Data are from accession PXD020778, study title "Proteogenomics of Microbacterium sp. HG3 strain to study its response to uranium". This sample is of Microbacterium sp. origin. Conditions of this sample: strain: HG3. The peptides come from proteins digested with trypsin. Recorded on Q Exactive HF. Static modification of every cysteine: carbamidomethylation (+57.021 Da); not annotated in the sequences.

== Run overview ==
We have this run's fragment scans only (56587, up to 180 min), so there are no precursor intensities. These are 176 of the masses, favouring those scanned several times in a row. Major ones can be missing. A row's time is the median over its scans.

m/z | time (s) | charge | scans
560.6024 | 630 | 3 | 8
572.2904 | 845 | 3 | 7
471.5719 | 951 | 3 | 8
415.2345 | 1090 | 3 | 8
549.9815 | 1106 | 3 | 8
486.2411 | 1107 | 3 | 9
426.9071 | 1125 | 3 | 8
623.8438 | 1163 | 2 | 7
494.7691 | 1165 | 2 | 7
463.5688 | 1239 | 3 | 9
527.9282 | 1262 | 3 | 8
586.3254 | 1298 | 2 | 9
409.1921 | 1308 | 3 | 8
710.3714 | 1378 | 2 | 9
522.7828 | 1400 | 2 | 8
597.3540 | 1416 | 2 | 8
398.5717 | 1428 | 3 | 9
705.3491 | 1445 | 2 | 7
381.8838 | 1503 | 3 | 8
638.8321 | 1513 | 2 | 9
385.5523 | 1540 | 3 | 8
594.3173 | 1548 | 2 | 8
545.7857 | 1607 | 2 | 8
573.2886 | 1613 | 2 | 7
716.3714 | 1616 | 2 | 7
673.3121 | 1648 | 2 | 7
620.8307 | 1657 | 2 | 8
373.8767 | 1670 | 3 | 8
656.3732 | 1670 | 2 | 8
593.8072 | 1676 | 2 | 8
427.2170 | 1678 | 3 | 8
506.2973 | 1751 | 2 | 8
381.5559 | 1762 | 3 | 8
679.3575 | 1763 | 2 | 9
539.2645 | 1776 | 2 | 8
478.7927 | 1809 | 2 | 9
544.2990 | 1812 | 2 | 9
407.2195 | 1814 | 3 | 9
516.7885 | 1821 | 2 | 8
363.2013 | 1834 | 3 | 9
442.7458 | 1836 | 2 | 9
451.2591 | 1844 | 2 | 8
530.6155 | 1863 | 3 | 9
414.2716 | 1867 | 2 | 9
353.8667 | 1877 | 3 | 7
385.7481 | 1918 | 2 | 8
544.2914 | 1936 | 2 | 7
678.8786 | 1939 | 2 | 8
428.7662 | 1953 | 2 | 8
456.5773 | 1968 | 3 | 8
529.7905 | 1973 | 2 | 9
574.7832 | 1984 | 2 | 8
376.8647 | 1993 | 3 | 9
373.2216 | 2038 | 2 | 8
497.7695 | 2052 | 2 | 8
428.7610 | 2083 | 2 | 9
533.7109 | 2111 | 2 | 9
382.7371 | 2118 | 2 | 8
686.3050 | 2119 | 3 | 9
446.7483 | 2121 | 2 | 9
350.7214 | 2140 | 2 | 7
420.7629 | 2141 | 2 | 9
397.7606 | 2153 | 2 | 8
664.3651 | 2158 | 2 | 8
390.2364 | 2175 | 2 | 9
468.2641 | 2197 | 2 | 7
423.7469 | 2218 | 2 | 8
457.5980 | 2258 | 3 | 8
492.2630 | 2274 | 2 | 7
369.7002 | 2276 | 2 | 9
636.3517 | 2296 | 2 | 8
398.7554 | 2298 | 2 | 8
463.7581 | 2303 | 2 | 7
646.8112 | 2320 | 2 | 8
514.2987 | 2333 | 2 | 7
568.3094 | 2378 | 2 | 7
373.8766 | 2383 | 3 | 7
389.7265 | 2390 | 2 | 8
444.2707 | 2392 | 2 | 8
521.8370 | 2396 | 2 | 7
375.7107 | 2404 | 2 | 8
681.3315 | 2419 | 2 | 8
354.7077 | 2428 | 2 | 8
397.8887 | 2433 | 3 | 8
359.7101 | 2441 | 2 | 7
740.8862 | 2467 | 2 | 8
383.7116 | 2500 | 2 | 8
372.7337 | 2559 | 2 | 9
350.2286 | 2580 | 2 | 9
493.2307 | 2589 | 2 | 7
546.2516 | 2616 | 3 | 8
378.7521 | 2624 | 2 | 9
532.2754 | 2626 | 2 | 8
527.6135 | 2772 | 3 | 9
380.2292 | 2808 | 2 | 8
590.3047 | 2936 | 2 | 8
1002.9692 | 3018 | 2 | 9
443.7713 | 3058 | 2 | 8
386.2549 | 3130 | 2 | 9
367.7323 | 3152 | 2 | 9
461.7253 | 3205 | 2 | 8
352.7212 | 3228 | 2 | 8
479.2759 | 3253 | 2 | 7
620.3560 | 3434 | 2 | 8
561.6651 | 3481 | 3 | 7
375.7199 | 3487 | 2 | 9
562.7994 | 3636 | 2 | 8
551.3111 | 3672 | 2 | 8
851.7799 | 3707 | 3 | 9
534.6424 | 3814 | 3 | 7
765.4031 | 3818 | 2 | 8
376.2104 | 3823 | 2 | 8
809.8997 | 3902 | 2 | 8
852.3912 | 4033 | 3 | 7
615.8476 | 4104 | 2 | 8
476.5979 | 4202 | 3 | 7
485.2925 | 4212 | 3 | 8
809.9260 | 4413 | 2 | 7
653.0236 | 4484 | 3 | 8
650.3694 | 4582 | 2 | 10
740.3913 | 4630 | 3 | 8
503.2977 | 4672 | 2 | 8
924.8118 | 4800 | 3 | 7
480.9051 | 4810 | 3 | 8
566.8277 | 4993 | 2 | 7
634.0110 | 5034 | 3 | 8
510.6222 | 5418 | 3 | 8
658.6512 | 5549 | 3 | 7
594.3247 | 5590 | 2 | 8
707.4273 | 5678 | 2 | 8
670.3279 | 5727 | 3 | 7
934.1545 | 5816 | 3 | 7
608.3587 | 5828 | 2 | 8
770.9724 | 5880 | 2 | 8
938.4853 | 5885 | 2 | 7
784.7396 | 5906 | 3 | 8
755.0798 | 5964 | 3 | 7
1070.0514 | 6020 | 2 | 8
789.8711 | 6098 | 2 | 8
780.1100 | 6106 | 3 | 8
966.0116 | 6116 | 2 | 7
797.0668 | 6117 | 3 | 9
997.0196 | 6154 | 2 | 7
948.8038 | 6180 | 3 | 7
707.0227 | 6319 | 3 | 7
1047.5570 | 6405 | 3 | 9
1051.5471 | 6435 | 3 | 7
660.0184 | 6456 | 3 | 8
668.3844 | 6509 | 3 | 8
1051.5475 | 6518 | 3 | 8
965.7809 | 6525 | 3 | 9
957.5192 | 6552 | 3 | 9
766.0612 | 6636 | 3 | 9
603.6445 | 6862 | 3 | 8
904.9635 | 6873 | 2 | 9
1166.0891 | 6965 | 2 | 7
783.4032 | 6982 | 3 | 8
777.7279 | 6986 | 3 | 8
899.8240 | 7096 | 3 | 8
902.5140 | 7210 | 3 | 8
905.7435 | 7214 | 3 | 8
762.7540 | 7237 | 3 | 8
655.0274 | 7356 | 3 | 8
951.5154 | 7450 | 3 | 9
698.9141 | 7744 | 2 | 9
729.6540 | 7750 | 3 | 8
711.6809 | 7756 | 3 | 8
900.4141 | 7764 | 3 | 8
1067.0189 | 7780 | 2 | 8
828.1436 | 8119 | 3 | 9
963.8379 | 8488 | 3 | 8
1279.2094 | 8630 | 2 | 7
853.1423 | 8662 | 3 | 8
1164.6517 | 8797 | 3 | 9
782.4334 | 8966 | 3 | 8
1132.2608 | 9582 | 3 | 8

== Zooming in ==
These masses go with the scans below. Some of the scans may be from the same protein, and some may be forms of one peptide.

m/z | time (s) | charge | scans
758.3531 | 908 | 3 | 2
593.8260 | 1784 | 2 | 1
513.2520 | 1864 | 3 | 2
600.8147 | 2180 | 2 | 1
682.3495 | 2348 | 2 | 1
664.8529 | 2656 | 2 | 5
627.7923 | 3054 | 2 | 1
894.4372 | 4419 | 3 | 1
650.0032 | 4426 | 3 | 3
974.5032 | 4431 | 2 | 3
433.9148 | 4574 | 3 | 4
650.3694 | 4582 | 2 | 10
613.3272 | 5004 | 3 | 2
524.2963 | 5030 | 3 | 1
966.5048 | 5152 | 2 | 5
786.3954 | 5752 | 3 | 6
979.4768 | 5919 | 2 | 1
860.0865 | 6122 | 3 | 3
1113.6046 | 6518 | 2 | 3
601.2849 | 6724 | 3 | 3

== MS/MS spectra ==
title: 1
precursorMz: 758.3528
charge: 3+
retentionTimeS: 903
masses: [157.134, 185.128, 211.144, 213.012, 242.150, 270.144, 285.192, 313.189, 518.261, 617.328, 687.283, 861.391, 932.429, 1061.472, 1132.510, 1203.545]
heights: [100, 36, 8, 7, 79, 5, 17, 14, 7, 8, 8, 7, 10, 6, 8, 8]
Ion assignments: a2 at 157.134, b2 at 185.128, b3 at 242.150, a4 at 285.192, b4 at 313.189, y4 at 518.261, y5 at 617.328, int PGHEEH at 687.283, y7 at 861.391, y8 at 932.429, y9 at 1061.472, y10 at 1132.510, y11 at 1203.545
Possible peptides:
  AIGAPGHEEHAAAEAEDVNQEK, probability 0.90

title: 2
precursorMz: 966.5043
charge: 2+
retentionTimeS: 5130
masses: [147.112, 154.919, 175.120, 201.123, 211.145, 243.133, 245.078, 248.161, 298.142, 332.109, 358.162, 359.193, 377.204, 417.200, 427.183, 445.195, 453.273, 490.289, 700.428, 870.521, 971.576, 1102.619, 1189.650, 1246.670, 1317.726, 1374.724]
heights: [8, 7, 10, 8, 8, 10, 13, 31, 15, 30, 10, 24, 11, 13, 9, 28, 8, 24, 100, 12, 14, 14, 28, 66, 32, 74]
Ion assignments: y1 at 147.112, b2 at 201.123, int LP at 211.145, int EL at 243.133, int DE at 245.078, y2 at 248.161, b3-H2O at 298.142, int SDE at 332.109, int DEL at 358.162, y3-H2O at 359.193, y3 at 377.204, a4 at 417.200, b4-H2O at 427.183, b4 at 445.195, int PIIE at 453.273, y4 at 490.289, y6 at 700.428, y8 at 870.521, y9 at 971.576, y10 at 1102.619, y11 at 1189.650, y12 at 1246.670, y13 at 1317.726, y14 at 1374.724
Possible peptides:
  LSDELGAGSMTGLPIIETK, probability 0.99

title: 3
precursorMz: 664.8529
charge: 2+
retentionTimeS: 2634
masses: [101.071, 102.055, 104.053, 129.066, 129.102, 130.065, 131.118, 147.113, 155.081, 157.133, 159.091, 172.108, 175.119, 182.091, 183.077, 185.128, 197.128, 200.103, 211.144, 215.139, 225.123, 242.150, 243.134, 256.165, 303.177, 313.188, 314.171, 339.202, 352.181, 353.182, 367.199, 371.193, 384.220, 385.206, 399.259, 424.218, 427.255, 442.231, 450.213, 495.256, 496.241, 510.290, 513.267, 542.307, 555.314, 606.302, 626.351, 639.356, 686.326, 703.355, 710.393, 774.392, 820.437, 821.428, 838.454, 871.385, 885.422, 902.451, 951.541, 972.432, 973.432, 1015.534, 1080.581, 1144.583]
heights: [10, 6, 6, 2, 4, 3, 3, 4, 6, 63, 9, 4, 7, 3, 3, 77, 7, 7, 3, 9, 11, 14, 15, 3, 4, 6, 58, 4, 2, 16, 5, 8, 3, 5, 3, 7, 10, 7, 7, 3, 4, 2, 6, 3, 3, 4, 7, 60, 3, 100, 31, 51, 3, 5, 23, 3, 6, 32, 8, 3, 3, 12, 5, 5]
Ion assignments: Q immonium at 101.071, E immonium at 102.055, M immonium at 104.053, int PG at 155.081, a2 at 157.133, int QA-CO at 172.108, y1 at 175.119, b2 at 185.128, int QA at 200.103, int LE-CO at 215.139, int LE-H2O at 225.123, int LQ at 242.150, int LE at 243.134, y2 at 303.177, int LQA at 313.188, b3 at 314.171, y6(2+) at 352.181, int ELQ-H2O at 353.182, int ELQ at 371.193, a4 at 399.259, b4 at 427.255, int ELQA at 442.231, y3 at 450.213, y5-CH4SO at 542.307, b5 at 555.314, y5 at 606.302, b6 at 626.351, y6-CH4SO at 639.356, y6-NH3 at 686.326, y6 at 703.355, y7-CH4SO at 710.393, y7 at 774.392, y8-CH4SO at 838.454, y8-NH3 at 885.422, y8 at 902.451, y9-CH4SO at 951.541, y9 at 1015.534, y10-CH4SO at 1080.581, y10 at 1144.583
Possible peptides:
  ALELQAPGVM[+15.9949]QR, probability 0.99

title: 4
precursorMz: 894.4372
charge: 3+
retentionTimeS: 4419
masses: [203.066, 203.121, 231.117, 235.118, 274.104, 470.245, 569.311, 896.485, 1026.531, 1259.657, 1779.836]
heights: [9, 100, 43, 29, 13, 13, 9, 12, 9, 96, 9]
Ion assignments: int SD at 203.066, a2 at 203.121, b2 at 231.117, int PH at 235.118, int SDA at 274.104, y4 at 470.245, y5 at 569.311, y8 at 896.485, y11 at 1259.657
Possible peptides:
  VMSDASQALTDFGVPHEVEVVSAHR, probability 0.60

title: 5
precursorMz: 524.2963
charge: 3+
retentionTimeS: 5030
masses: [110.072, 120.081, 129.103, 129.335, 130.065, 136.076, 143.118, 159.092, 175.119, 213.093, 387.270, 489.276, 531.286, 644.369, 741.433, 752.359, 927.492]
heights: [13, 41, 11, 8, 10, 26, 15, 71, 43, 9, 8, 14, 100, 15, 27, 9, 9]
Ion assignments: F immonium at 120.081, W immonium at 159.092, y1 at 175.119, y5 at 531.286, y6 at 644.369, b7 at 741.433, b8 at 927.492
Possible peptides:
  FPKPSLAWLGEVAR, probability 0.90

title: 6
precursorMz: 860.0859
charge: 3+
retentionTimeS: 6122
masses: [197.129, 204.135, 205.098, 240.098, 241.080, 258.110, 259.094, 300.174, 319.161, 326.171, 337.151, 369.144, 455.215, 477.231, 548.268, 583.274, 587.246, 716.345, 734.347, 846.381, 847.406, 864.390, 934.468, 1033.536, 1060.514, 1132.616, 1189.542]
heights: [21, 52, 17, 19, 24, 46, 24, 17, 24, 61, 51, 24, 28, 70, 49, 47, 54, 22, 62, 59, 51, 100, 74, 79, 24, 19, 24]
Ion assignments: int PV at 197.129, y2 at 204.135, int EQ-H2O at 240.098, int EE-H2O at 241.080, int EQ at 258.110, int EE at 259.094, y3 at 319.161, int PVE at 326.171, b3-NH3 at 337.151, int PVEE at 455.215, y5 at 477.231, y6 at 548.268, int PVEEQ at 583.274, b5-NH3 at 587.246, y7-H2O at 716.345, y7 at 734.347, b7-H2O at 846.381, b7 at 864.390, y9 at 934.468, y10 at 1033.536, b9 at 1060.514, y11 at 1132.616, b10 at 1189.542
Possible peptides:
  QPQYSPYPVEEQVVSIWAGTN[+0.9840]GK, probability 0.99

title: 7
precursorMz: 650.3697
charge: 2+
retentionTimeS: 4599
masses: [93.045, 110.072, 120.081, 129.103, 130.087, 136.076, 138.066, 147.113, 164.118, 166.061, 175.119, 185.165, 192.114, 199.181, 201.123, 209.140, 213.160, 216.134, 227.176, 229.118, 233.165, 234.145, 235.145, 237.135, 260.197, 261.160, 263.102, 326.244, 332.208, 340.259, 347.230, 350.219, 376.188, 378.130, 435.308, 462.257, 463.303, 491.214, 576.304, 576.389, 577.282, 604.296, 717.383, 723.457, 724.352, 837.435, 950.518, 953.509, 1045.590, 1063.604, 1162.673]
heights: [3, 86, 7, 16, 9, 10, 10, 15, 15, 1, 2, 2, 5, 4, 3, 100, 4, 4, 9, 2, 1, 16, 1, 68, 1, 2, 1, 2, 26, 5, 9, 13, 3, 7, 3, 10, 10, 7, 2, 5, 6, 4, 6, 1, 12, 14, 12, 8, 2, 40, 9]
Ion assignments: H immonium at 110.072, F immonium at 120.081, y1-H2O at 129.103, y1-NH3 at 130.087, y1 at 147.113, int VL-CO at 185.165, int LI-CO at 199.181, int LS at 201.123, a2 at 209.140, int VL at 213.160, y2-H2O at 216.134, int LI at 227.176, int DL at 229.118, int IF-CO at 233.165, y2 at 234.145, b2 at 237.135, int IF at 261.160, int FD at 263.102, int VLI at 326.244, b3-H2O at 332.208, int LII at 340.259, y3 at 347.230, b3 at 350.219, int IFD at 376.188, int FDD at 378.130, a4 at 435.308, y4 at 462.257, b4 at 463.303, int IFDD at 491.214, b5 at 576.389, y5 at 577.282, b6 at 723.457, y6 at 724.352, y7 at 837.435, y8 at 950.518, b8 at 953.509, y9-H2O at 1045.590, y9 at 1063.604, y10 at 1162.673
Possible peptides:
  HVLIIFDDLSK, probability 0.99

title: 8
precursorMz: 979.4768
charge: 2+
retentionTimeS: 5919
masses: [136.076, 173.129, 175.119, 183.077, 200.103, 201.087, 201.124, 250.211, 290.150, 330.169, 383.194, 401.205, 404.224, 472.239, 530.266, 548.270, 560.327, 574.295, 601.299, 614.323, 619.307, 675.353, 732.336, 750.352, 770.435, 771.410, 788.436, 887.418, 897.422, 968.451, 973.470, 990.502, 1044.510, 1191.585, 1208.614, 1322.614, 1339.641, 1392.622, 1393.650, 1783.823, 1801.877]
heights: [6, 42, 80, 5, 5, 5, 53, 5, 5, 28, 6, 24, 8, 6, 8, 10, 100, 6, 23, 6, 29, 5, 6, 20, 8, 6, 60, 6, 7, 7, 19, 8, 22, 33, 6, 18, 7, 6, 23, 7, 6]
Ion assignments: a2 at 173.129, y1 at 175.119, int EA-H2O at 183.077, int EA at 201.087, b2 at 201.124, int AFA at 290.150, b3 at 330.169, b4-H2O at 383.194, b4 at 401.205, b5-H2O at 530.266, b5 at 548.270, y5 at 560.327, b6-H2O at 601.299, b6 at 619.307, y6 at 675.353, b7-H2O at 732.336, b7 at 750.352, y7-H2O at 770.435, y7-NH3 at 771.410, y7 at 788.436, b8 at 897.422, b9 at 968.451, y9-NH3 at 973.470, y9 at 990.502, y10-NH3 at 1044.510, y11-NH3 at 1191.585, y11 at 1208.614, y12-NH3 at 1322.614, y12 at 1339.641, y13-NH3 at 1393.650, b17 at 1783.823
Possible peptides:
  SLEAFAMFASDLDAASRR, probability 0.99

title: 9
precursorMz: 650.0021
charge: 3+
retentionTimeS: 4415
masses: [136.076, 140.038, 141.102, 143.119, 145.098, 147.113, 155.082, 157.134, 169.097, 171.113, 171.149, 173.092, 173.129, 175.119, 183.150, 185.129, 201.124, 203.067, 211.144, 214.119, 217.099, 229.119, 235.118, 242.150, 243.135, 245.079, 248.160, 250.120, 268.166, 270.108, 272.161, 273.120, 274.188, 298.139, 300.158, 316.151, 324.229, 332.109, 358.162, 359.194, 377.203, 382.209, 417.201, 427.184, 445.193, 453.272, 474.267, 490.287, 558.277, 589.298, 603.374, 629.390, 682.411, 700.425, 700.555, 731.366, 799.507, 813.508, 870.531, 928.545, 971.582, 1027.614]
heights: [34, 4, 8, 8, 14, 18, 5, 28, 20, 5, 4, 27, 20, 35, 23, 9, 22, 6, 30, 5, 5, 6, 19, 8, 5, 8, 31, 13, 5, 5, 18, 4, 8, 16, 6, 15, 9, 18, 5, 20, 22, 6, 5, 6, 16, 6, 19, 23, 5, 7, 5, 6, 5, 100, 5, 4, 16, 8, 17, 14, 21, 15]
Compared with scan 2, the neutral mass is about 15.99 Da heavier. Shared peaks include scan 2's b4, y1, y2, y3, y4, y6, y8 and y9.
Ion assignments: int LG-CO at 143.119, y1 at 147.113, int LG at 171.113, a2 at 173.129, int LP-CO at 183.150, b2 at 201.124, int SD at 203.067, int LP at 211.144, int LGA at 242.150, int EL at 243.135, int DE at 245.079, y2 at 248.160, int GLP at 268.166, int TGL at 272.161, int GAGS at 273.120, b3-H2O at 298.139, int ELG at 300.158, b3 at 316.151, int LPI at 324.229, int SDE at 332.109, int DEL at 358.162, y3-H2O at 359.194, y3 at 377.203, a4 at 417.201, b4-H2O at 427.184, b4 at 445.193, int PIIE at 453.272, y4 at 490.287, b5 at 558.277, y5 at 603.374, y6-H2O at 682.411, y6 at 700.425, y7 at 813.508, y8 at 870.531, y9 at 971.582
Possible peptides:
  LSDELGAGSM[+15.9949]TGLPIIETK, probability 0.99

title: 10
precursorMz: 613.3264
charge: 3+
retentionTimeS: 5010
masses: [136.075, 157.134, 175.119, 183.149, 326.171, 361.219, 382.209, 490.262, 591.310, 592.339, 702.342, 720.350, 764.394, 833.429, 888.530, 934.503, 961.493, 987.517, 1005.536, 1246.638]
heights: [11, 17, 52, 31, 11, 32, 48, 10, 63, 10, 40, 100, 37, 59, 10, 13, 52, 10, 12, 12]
Ion assignments: y1 at 175.119, a2 at 183.149, int PID at 326.171, y3 at 361.219, b4 at 382.209, y4 at 490.262, y5 at 591.310, b6 at 592.339, y6-H2O at 702.342, y6 at 720.350, b8 at 764.394, y7 at 833.429, b10 at 934.503, y9 at 961.493, b11-H2O at 987.517, b11 at 1005.536, y12 at 1246.638
Possible peptides:
  PLGNPIDGLGAIETESVR, probability 0.99

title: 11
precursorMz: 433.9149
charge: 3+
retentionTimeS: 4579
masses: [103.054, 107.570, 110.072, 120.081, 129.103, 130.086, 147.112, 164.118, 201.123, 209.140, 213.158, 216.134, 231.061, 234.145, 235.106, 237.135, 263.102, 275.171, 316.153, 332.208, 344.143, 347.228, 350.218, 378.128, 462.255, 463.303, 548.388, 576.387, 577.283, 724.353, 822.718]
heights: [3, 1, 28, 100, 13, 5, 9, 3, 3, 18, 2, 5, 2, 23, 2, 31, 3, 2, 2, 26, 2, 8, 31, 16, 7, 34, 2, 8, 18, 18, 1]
The same neutral mass as scan 7, at another charge and at about the same time. Recurring here: that scan's b4, b5, y1, y2, y3, y4, y5 and y6.
Ion assignments: H immonium at 110.072, F immonium at 120.081, y1-H2O at 129.103, y1-NH3 at 130.086, y1 at 147.112, int LS at 201.123, a2 at 209.140, int VL at 213.158, y2-H2O at 216.134, int DD at 231.061, y2 at 234.145, int FD-CO at 235.106, b2 at 237.135, int FD at 263.102, b3-H2O at 332.208, int DDL at 344.143, y3 at 347.228, b3 at 350.218, int FDD at 378.128, y4 at 462.255, b4 at 463.303, a5 at 548.388, b5 at 576.387, y5 at 577.283, y6 at 724.353
Possible peptides:
  HVLIIFDDLSK, probability 0.99

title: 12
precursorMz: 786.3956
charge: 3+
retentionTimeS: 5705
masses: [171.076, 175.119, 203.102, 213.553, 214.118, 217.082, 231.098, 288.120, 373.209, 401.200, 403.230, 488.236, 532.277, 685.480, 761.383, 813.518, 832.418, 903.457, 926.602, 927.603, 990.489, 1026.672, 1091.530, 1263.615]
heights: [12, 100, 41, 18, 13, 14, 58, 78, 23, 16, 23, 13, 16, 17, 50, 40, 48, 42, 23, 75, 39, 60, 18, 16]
Ion assignments: y1 at 175.119, a2 at 203.102, int VN at 214.118, b2 at 231.098, b3 at 288.120, a4 at 373.209, b4 at 401.200, y3 at 403.230, y4 at 532.277, y6 at 761.383, y7 at 832.418, y8 at 903.457, y9 at 990.489, y10 at 1091.530, y12 at 1263.615
Possible peptides:
  TEGIYAVVNFTATSAATQELDR, probability 0.99

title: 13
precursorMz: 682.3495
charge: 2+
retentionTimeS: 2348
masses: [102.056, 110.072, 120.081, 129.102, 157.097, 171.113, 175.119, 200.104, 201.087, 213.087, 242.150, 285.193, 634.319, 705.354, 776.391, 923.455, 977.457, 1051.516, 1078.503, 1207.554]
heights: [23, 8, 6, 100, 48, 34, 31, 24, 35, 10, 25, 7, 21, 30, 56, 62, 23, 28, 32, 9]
Ion assignments: F immonium at 120.081, b2 at 171.113, y1 at 175.119, int AQ at 200.104, b3 at 242.150, y6 at 634.319, y7 at 705.354, y8 at 776.391, y9 at 923.455, y10 at 1051.516
Possible peptides:
  LGAAQFAASGTVDR, probability 0.99

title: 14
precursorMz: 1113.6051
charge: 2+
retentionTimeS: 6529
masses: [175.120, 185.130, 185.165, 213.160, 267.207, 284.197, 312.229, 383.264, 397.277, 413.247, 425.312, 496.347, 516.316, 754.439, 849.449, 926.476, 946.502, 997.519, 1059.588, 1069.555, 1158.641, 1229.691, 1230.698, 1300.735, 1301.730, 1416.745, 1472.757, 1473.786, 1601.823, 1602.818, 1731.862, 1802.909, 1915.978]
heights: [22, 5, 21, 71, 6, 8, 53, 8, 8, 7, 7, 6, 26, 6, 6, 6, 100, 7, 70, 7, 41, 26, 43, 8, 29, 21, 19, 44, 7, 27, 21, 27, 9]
Ion assignments: y1 at 175.120, int IA at 185.130, a2 at 185.165, b2 at 213.160, int VIA at 284.197, b3 at 312.229, b4 at 425.312, b5 at 496.347, y4 at 516.316, b7 at 754.439, y7 at 849.449, b9 at 926.476, y8 at 946.502, b10 at 997.519, y9 at 1059.588, y10 at 1158.641, y11 at 1229.691, y12 at 1300.735, y15 at 1601.823
Possible peptides:
  VIVIAEEGDAAVLPFADEVIR, probability 0.99

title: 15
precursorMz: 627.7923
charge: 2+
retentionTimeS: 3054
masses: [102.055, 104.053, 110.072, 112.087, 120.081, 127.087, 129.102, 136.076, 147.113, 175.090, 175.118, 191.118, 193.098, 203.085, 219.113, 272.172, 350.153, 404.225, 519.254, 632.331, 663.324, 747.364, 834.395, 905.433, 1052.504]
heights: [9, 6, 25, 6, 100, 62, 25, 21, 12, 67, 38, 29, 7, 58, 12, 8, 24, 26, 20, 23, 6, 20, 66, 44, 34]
Ion assignments: M immonium at 104.053, R-NH3 immonium at 112.087, F immonium at 120.081, a2 at 175.090, y1 at 175.118, int FA-CO at 191.118, b2 at 203.085, int FA at 219.113, b3 at 350.153, y4 at 404.225, y5 at 519.254, y6 at 632.331, y7 at 747.364, y8 at 834.395, y9 at 905.433, y10 at 1052.504
Possible peptides:
  AMFASDLDAASR, probability 0.99

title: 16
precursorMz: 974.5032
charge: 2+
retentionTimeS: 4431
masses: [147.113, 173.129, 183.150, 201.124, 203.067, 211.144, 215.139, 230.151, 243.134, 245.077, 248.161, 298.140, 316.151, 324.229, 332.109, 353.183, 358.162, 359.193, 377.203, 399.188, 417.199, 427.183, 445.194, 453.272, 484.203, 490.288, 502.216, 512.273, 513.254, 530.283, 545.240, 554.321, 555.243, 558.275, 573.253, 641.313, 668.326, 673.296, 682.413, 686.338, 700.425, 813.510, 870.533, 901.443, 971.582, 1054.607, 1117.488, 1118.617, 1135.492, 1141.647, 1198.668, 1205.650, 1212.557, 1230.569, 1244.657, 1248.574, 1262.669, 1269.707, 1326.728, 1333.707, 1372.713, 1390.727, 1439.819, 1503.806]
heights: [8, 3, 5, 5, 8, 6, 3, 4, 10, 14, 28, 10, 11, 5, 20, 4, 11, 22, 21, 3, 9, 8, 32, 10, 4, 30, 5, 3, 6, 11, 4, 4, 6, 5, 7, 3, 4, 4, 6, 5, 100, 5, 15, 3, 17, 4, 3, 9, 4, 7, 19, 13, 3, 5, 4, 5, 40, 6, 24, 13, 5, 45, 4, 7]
The same neutral mass as scan 9, at another charge and at about the same time. Shared peaks include that scan's y1, y2, y3, y4, y6, y7, y8 and y9.
Ion assignments: y1 at 147.113, a2 at 173.129, int LP-CO at 183.150, b2 at 201.124, int SD at 203.067, int LP at 211.144, int EL-CO at 215.139, y2-H2O at 230.151, int EL at 243.134, int DE at 245.077, y2 at 248.161, b3-H2O at 298.140, b3 at 316.151, int LPI at 324.229, int SDE at 332.109, int DEL at 358.162, y3-H2O at 359.193, y3 at 377.203, a4 at 417.199, b4-H2O at 427.183, b4 at 445.194, int PIIE at 453.272, y4 at 490.288, a5 at 530.283, int PIIET at 554.321, b5 at 558.275, b7-H2O at 668.326, y6-H2O at 682.413, b7 at 686.338, y6 at 700.425, y7 at 813.510, y8 at 870.533, y9 at 971.582, b12-H2O at 1117.488, y10 at 1118.617, b12 at 1135.492, y11-CH4SO at 1141.647, y12-CH4SO at 1198.668, y11 at 1205.650, b13-H2O at 1230.569, y12-H2O at 1244.657, b13 at 1248.574, y12 at 1262.669, y13-CH4SO at 1269.707, y14-CH4SO at 1326.728, y13 at 1333.707, y14-H2O at 1372.713, y14 at 1390.727, y15-CH4SO at 1439.819, y15 at 1503.806
Possible peptides:
  LSDELGAGSM[+15.9949]TGLPIIETK, probability 0.99

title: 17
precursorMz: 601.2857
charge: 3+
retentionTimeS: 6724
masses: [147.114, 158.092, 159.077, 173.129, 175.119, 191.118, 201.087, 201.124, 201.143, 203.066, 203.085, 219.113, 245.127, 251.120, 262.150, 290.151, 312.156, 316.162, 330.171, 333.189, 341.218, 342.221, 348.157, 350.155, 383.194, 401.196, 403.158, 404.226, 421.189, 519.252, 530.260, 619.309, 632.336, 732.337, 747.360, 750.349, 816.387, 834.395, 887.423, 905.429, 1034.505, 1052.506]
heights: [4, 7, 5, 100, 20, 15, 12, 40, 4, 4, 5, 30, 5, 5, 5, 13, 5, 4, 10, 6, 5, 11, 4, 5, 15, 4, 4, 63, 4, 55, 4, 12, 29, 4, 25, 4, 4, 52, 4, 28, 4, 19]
Compared with scan 8, the neutral mass is about 156.10 Da lighter. Shared peaks include scan 8's b2, b3, b6, b7 and y1. Moved by the same mass: that scan's y5 to 404.226 (y4 here), y6 to 519.252 (y5 here), y7 to 632.336 (y6 here), y9 to 834.395 (y8 here), y11 to 1052.506 (y10 here).
Ion assignments: y1-NH3 at 158.092, int AS at 159.077, a2 at 173.129, y1 at 175.119, int AF-CO at 191.118, int EA at 201.087, b2 at 201.124, int SD at 203.066, int AM at 203.085, int AF at 219.113, y2-NH3 at 245.127, y5-H2O(2+) at 251.120, y2 at 262.150, int AFA at 290.151, b3-H2O at 312.156, y3-NH3 at 316.162, b3 at 330.171, y3 at 333.189, int EAF at 348.157, int FAM at 350.155, b4-H2O at 383.194, y4 at 404.226, int AFAM at 421.189, y5 at 519.252, b5-H2O at 530.260, b6 at 619.309, y6 at 632.336, b7-H2O at 732.337, y7 at 747.360, b7 at 750.349, y8-H2O at 816.387, y8 at 834.395, y9-H2O at 887.423, y9 at 905.429, y10 at 1052.506
Possible peptides:
  SLEAFAMFASDLDAASR, probability 0.99

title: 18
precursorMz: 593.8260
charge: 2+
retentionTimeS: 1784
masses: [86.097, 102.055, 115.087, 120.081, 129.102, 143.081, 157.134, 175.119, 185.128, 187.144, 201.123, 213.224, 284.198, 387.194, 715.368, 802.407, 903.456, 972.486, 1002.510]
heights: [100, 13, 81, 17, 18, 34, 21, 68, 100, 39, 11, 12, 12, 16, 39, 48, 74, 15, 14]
Ion assignments: L/I immonium at 86.097, a2 at 157.134, y1 at 175.119, b2 at 185.128, int VT at 201.123, b3 at 284.198, y3 at 387.194, y7 at 715.368, y8 at 802.407, y9 at 903.456, y10 at 1002.510
Possible peptides:
  IAVTSGGTIPDR, probability 0.99

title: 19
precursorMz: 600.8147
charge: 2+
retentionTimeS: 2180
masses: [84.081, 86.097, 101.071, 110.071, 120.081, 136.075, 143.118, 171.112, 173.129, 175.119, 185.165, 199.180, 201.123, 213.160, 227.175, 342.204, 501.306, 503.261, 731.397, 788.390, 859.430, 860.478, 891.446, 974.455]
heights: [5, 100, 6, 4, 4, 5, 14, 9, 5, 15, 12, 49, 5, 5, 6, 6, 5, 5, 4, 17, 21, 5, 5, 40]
Ion assignments: L/I immonium at 86.097, Q immonium at 101.071, int GL-CO at 143.118, int GL at 171.112, y1 at 175.119, a2 at 199.180, b2 at 227.175, b3 at 342.204, y4 at 503.261, y7 at 788.390, y8 at 859.430, y9 at 974.455
Possible peptides:
  LIDAGLDEQAR, probability 0.99

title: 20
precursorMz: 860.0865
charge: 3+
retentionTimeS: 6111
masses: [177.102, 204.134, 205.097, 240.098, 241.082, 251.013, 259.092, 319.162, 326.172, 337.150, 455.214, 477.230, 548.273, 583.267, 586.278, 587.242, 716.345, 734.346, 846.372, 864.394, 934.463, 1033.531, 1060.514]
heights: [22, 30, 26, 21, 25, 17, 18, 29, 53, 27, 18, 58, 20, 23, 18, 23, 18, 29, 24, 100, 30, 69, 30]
The same precursor as scan 6 and at about the same time. Recurring here: that scan's b9, y2, y3, y5, y6, y7, y9 and y10.
Ion assignments: y2 at 204.134, int EE-H2O at 241.082, int EE at 259.092, y3 at 319.162, int PVE at 326.172, b3-NH3 at 337.150, int PVEE at 455.214, y5 at 477.230, y6 at 548.273, b5-NH3 at 587.242, y7-H2O at 716.345, y7 at 734.346, b7-H2O at 846.372, b7 at 864.394, y9 at 934.463, y10 at 1033.531, b9 at 1060.514
Possible peptides:
  QPQYSPYPVEEQVVSIWAGTN[+0.9840]GK, probability 0.90

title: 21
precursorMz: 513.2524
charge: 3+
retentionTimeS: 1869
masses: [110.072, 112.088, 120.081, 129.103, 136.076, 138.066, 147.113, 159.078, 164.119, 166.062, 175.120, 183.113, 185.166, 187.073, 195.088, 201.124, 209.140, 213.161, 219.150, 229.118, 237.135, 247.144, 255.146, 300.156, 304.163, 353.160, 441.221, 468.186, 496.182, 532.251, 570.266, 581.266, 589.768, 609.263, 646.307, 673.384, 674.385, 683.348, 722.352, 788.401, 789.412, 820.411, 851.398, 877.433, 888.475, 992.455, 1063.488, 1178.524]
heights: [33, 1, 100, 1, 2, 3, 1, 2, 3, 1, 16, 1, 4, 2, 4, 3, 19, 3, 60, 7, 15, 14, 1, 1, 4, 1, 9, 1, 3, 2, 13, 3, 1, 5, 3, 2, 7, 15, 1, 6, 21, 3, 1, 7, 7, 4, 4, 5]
Ion assignments: H immonium at 110.072, R-NH3 immonium at 112.088, F immonium at 120.081, int DA-CO at 159.078, y1 at 175.120, int VI-CO at 185.166, int DA at 187.073, int GH at 195.088, int ID-CO at 201.124, int VI at 213.161, a2 at 219.150, int ID at 229.118, b2 at 247.144, int IDA at 300.156, y2 at 304.163, y3 at 441.221, y9(2+) at 532.251, y4 at 570.266, y10(2+) at 589.768, y11(2+) at 646.307, y5 at 683.348, y6 at 820.411, y7 at 877.433, y8 at 992.455, y9 at 1063.488, y10 at 1178.524
Possible peptides:
  FVIDADGHIEHER, probability 0.75
  FVLDADGHIEHER, probability 0.25
Mass alone cannot separate the I and L versions.

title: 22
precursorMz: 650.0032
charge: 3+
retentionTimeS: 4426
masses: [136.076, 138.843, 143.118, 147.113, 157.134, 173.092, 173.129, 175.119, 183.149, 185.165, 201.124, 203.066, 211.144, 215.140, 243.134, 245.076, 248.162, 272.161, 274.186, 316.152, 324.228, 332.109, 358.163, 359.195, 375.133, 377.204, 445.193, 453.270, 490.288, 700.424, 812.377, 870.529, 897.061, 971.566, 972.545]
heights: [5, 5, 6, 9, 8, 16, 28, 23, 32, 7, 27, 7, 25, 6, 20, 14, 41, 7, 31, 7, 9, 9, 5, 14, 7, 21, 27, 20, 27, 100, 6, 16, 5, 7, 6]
The same precursor as scan 9 and at about the same time. The peaks in common include scan 9's b3, b4, y1, y2, y3, y4, y6 and y8.
Ion assignments: y1 at 147.113, a2 at 173.129, int LP-CO at 183.149, b2 at 201.124, int SD at 203.066, int LP at 211.144, int EL-CO at 215.140, int EL at 243.134, int DE at 245.076, y2 at 248.162, int TGL at 272.161, b3 at 316.152, int LPI at 324.228, int SDE at 332.109, int DEL at 358.163, y3-H2O at 359.195, y3 at 377.204, b4 at 445.193, int PIIE at 453.270, y4 at 490.288, y6 at 700.424, b9-H2O at 812.377, y8 at 870.529
Possible peptides:
  LSDELGAGSM[+15.9949]TGLPIIETK, probability 0.99

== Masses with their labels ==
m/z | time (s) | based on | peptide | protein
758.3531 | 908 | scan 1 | AIGAPGHEEHAAAEAEDVNQEK | atpA
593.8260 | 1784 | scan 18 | IAVTSGGTIPDR | ATP-dependent helicase (A0AAD3X352)
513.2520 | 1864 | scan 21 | FVIDADGHIEHER (I or L uncertain) | pheA
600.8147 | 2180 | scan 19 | LIDAGLDEQAR | ATP-dependent helicase (A0AAD3X352)
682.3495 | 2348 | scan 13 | LGAAQFAASGTVDR | ATP-dependent helicase (A0AAD3X352)
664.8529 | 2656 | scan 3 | ALELQAPGVM[+15.9949]QR | atpA
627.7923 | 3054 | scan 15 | AMFASDLDAASR | atpA
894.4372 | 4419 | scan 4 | VMSDASQALTDFGVPHEVEVVSAHR (uncertain) | -
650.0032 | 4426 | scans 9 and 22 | LSDELGAGSM[+15.9949]TGLPIIETK | atpA
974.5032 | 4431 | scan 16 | LSDELGAGSM[+15.9949]TGLPIIETK | atpA
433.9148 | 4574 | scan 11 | HVLIIFDDLSK | atpA
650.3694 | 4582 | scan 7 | HVLIIFDDLSK | atpA
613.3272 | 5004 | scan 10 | PLGNPIDGLGAIETESVR | atpA
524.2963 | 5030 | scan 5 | FPKPSLAWLGEVAR | -
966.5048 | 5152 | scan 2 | LSDELGAGSMTGLPIIETK | atpA
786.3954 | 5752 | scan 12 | TEGIYAVVNFTATSAATQELDR | -
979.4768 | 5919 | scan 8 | SLEAFAMFASDLDAASRR | atpA
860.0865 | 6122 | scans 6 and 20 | QPQYSPYPVEEQVVSIWAGTN[+0.9840]GK | atpA
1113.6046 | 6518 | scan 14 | VIVIAEEGDAAVLPFADEVIR | -
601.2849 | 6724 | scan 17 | SLEAFAMFASDLDAASR | atpA

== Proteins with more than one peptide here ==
- Scans 1, 2, 3, 6, 7, 8, 9, 10, 11, 15, 16, 17, 20 and 22: 9 peptides of F0F1 ATP synthase subunit alpha (atpA, A0ACD4B1R8, Microbacterium maritypicum). These scans cover residues 114-143, 267-277, 316-334, 403-420, 434-456 and 518-539 of its 546 residues.
- Scans 13, 18 and 19: 3 peptides of ATP-dependent helicase (F6W70_02595, A0AAD3X352, Microbacterium maritypicum). These scans cover residues 539-550, 649-659 and 1378-1391 of its 1526 residues.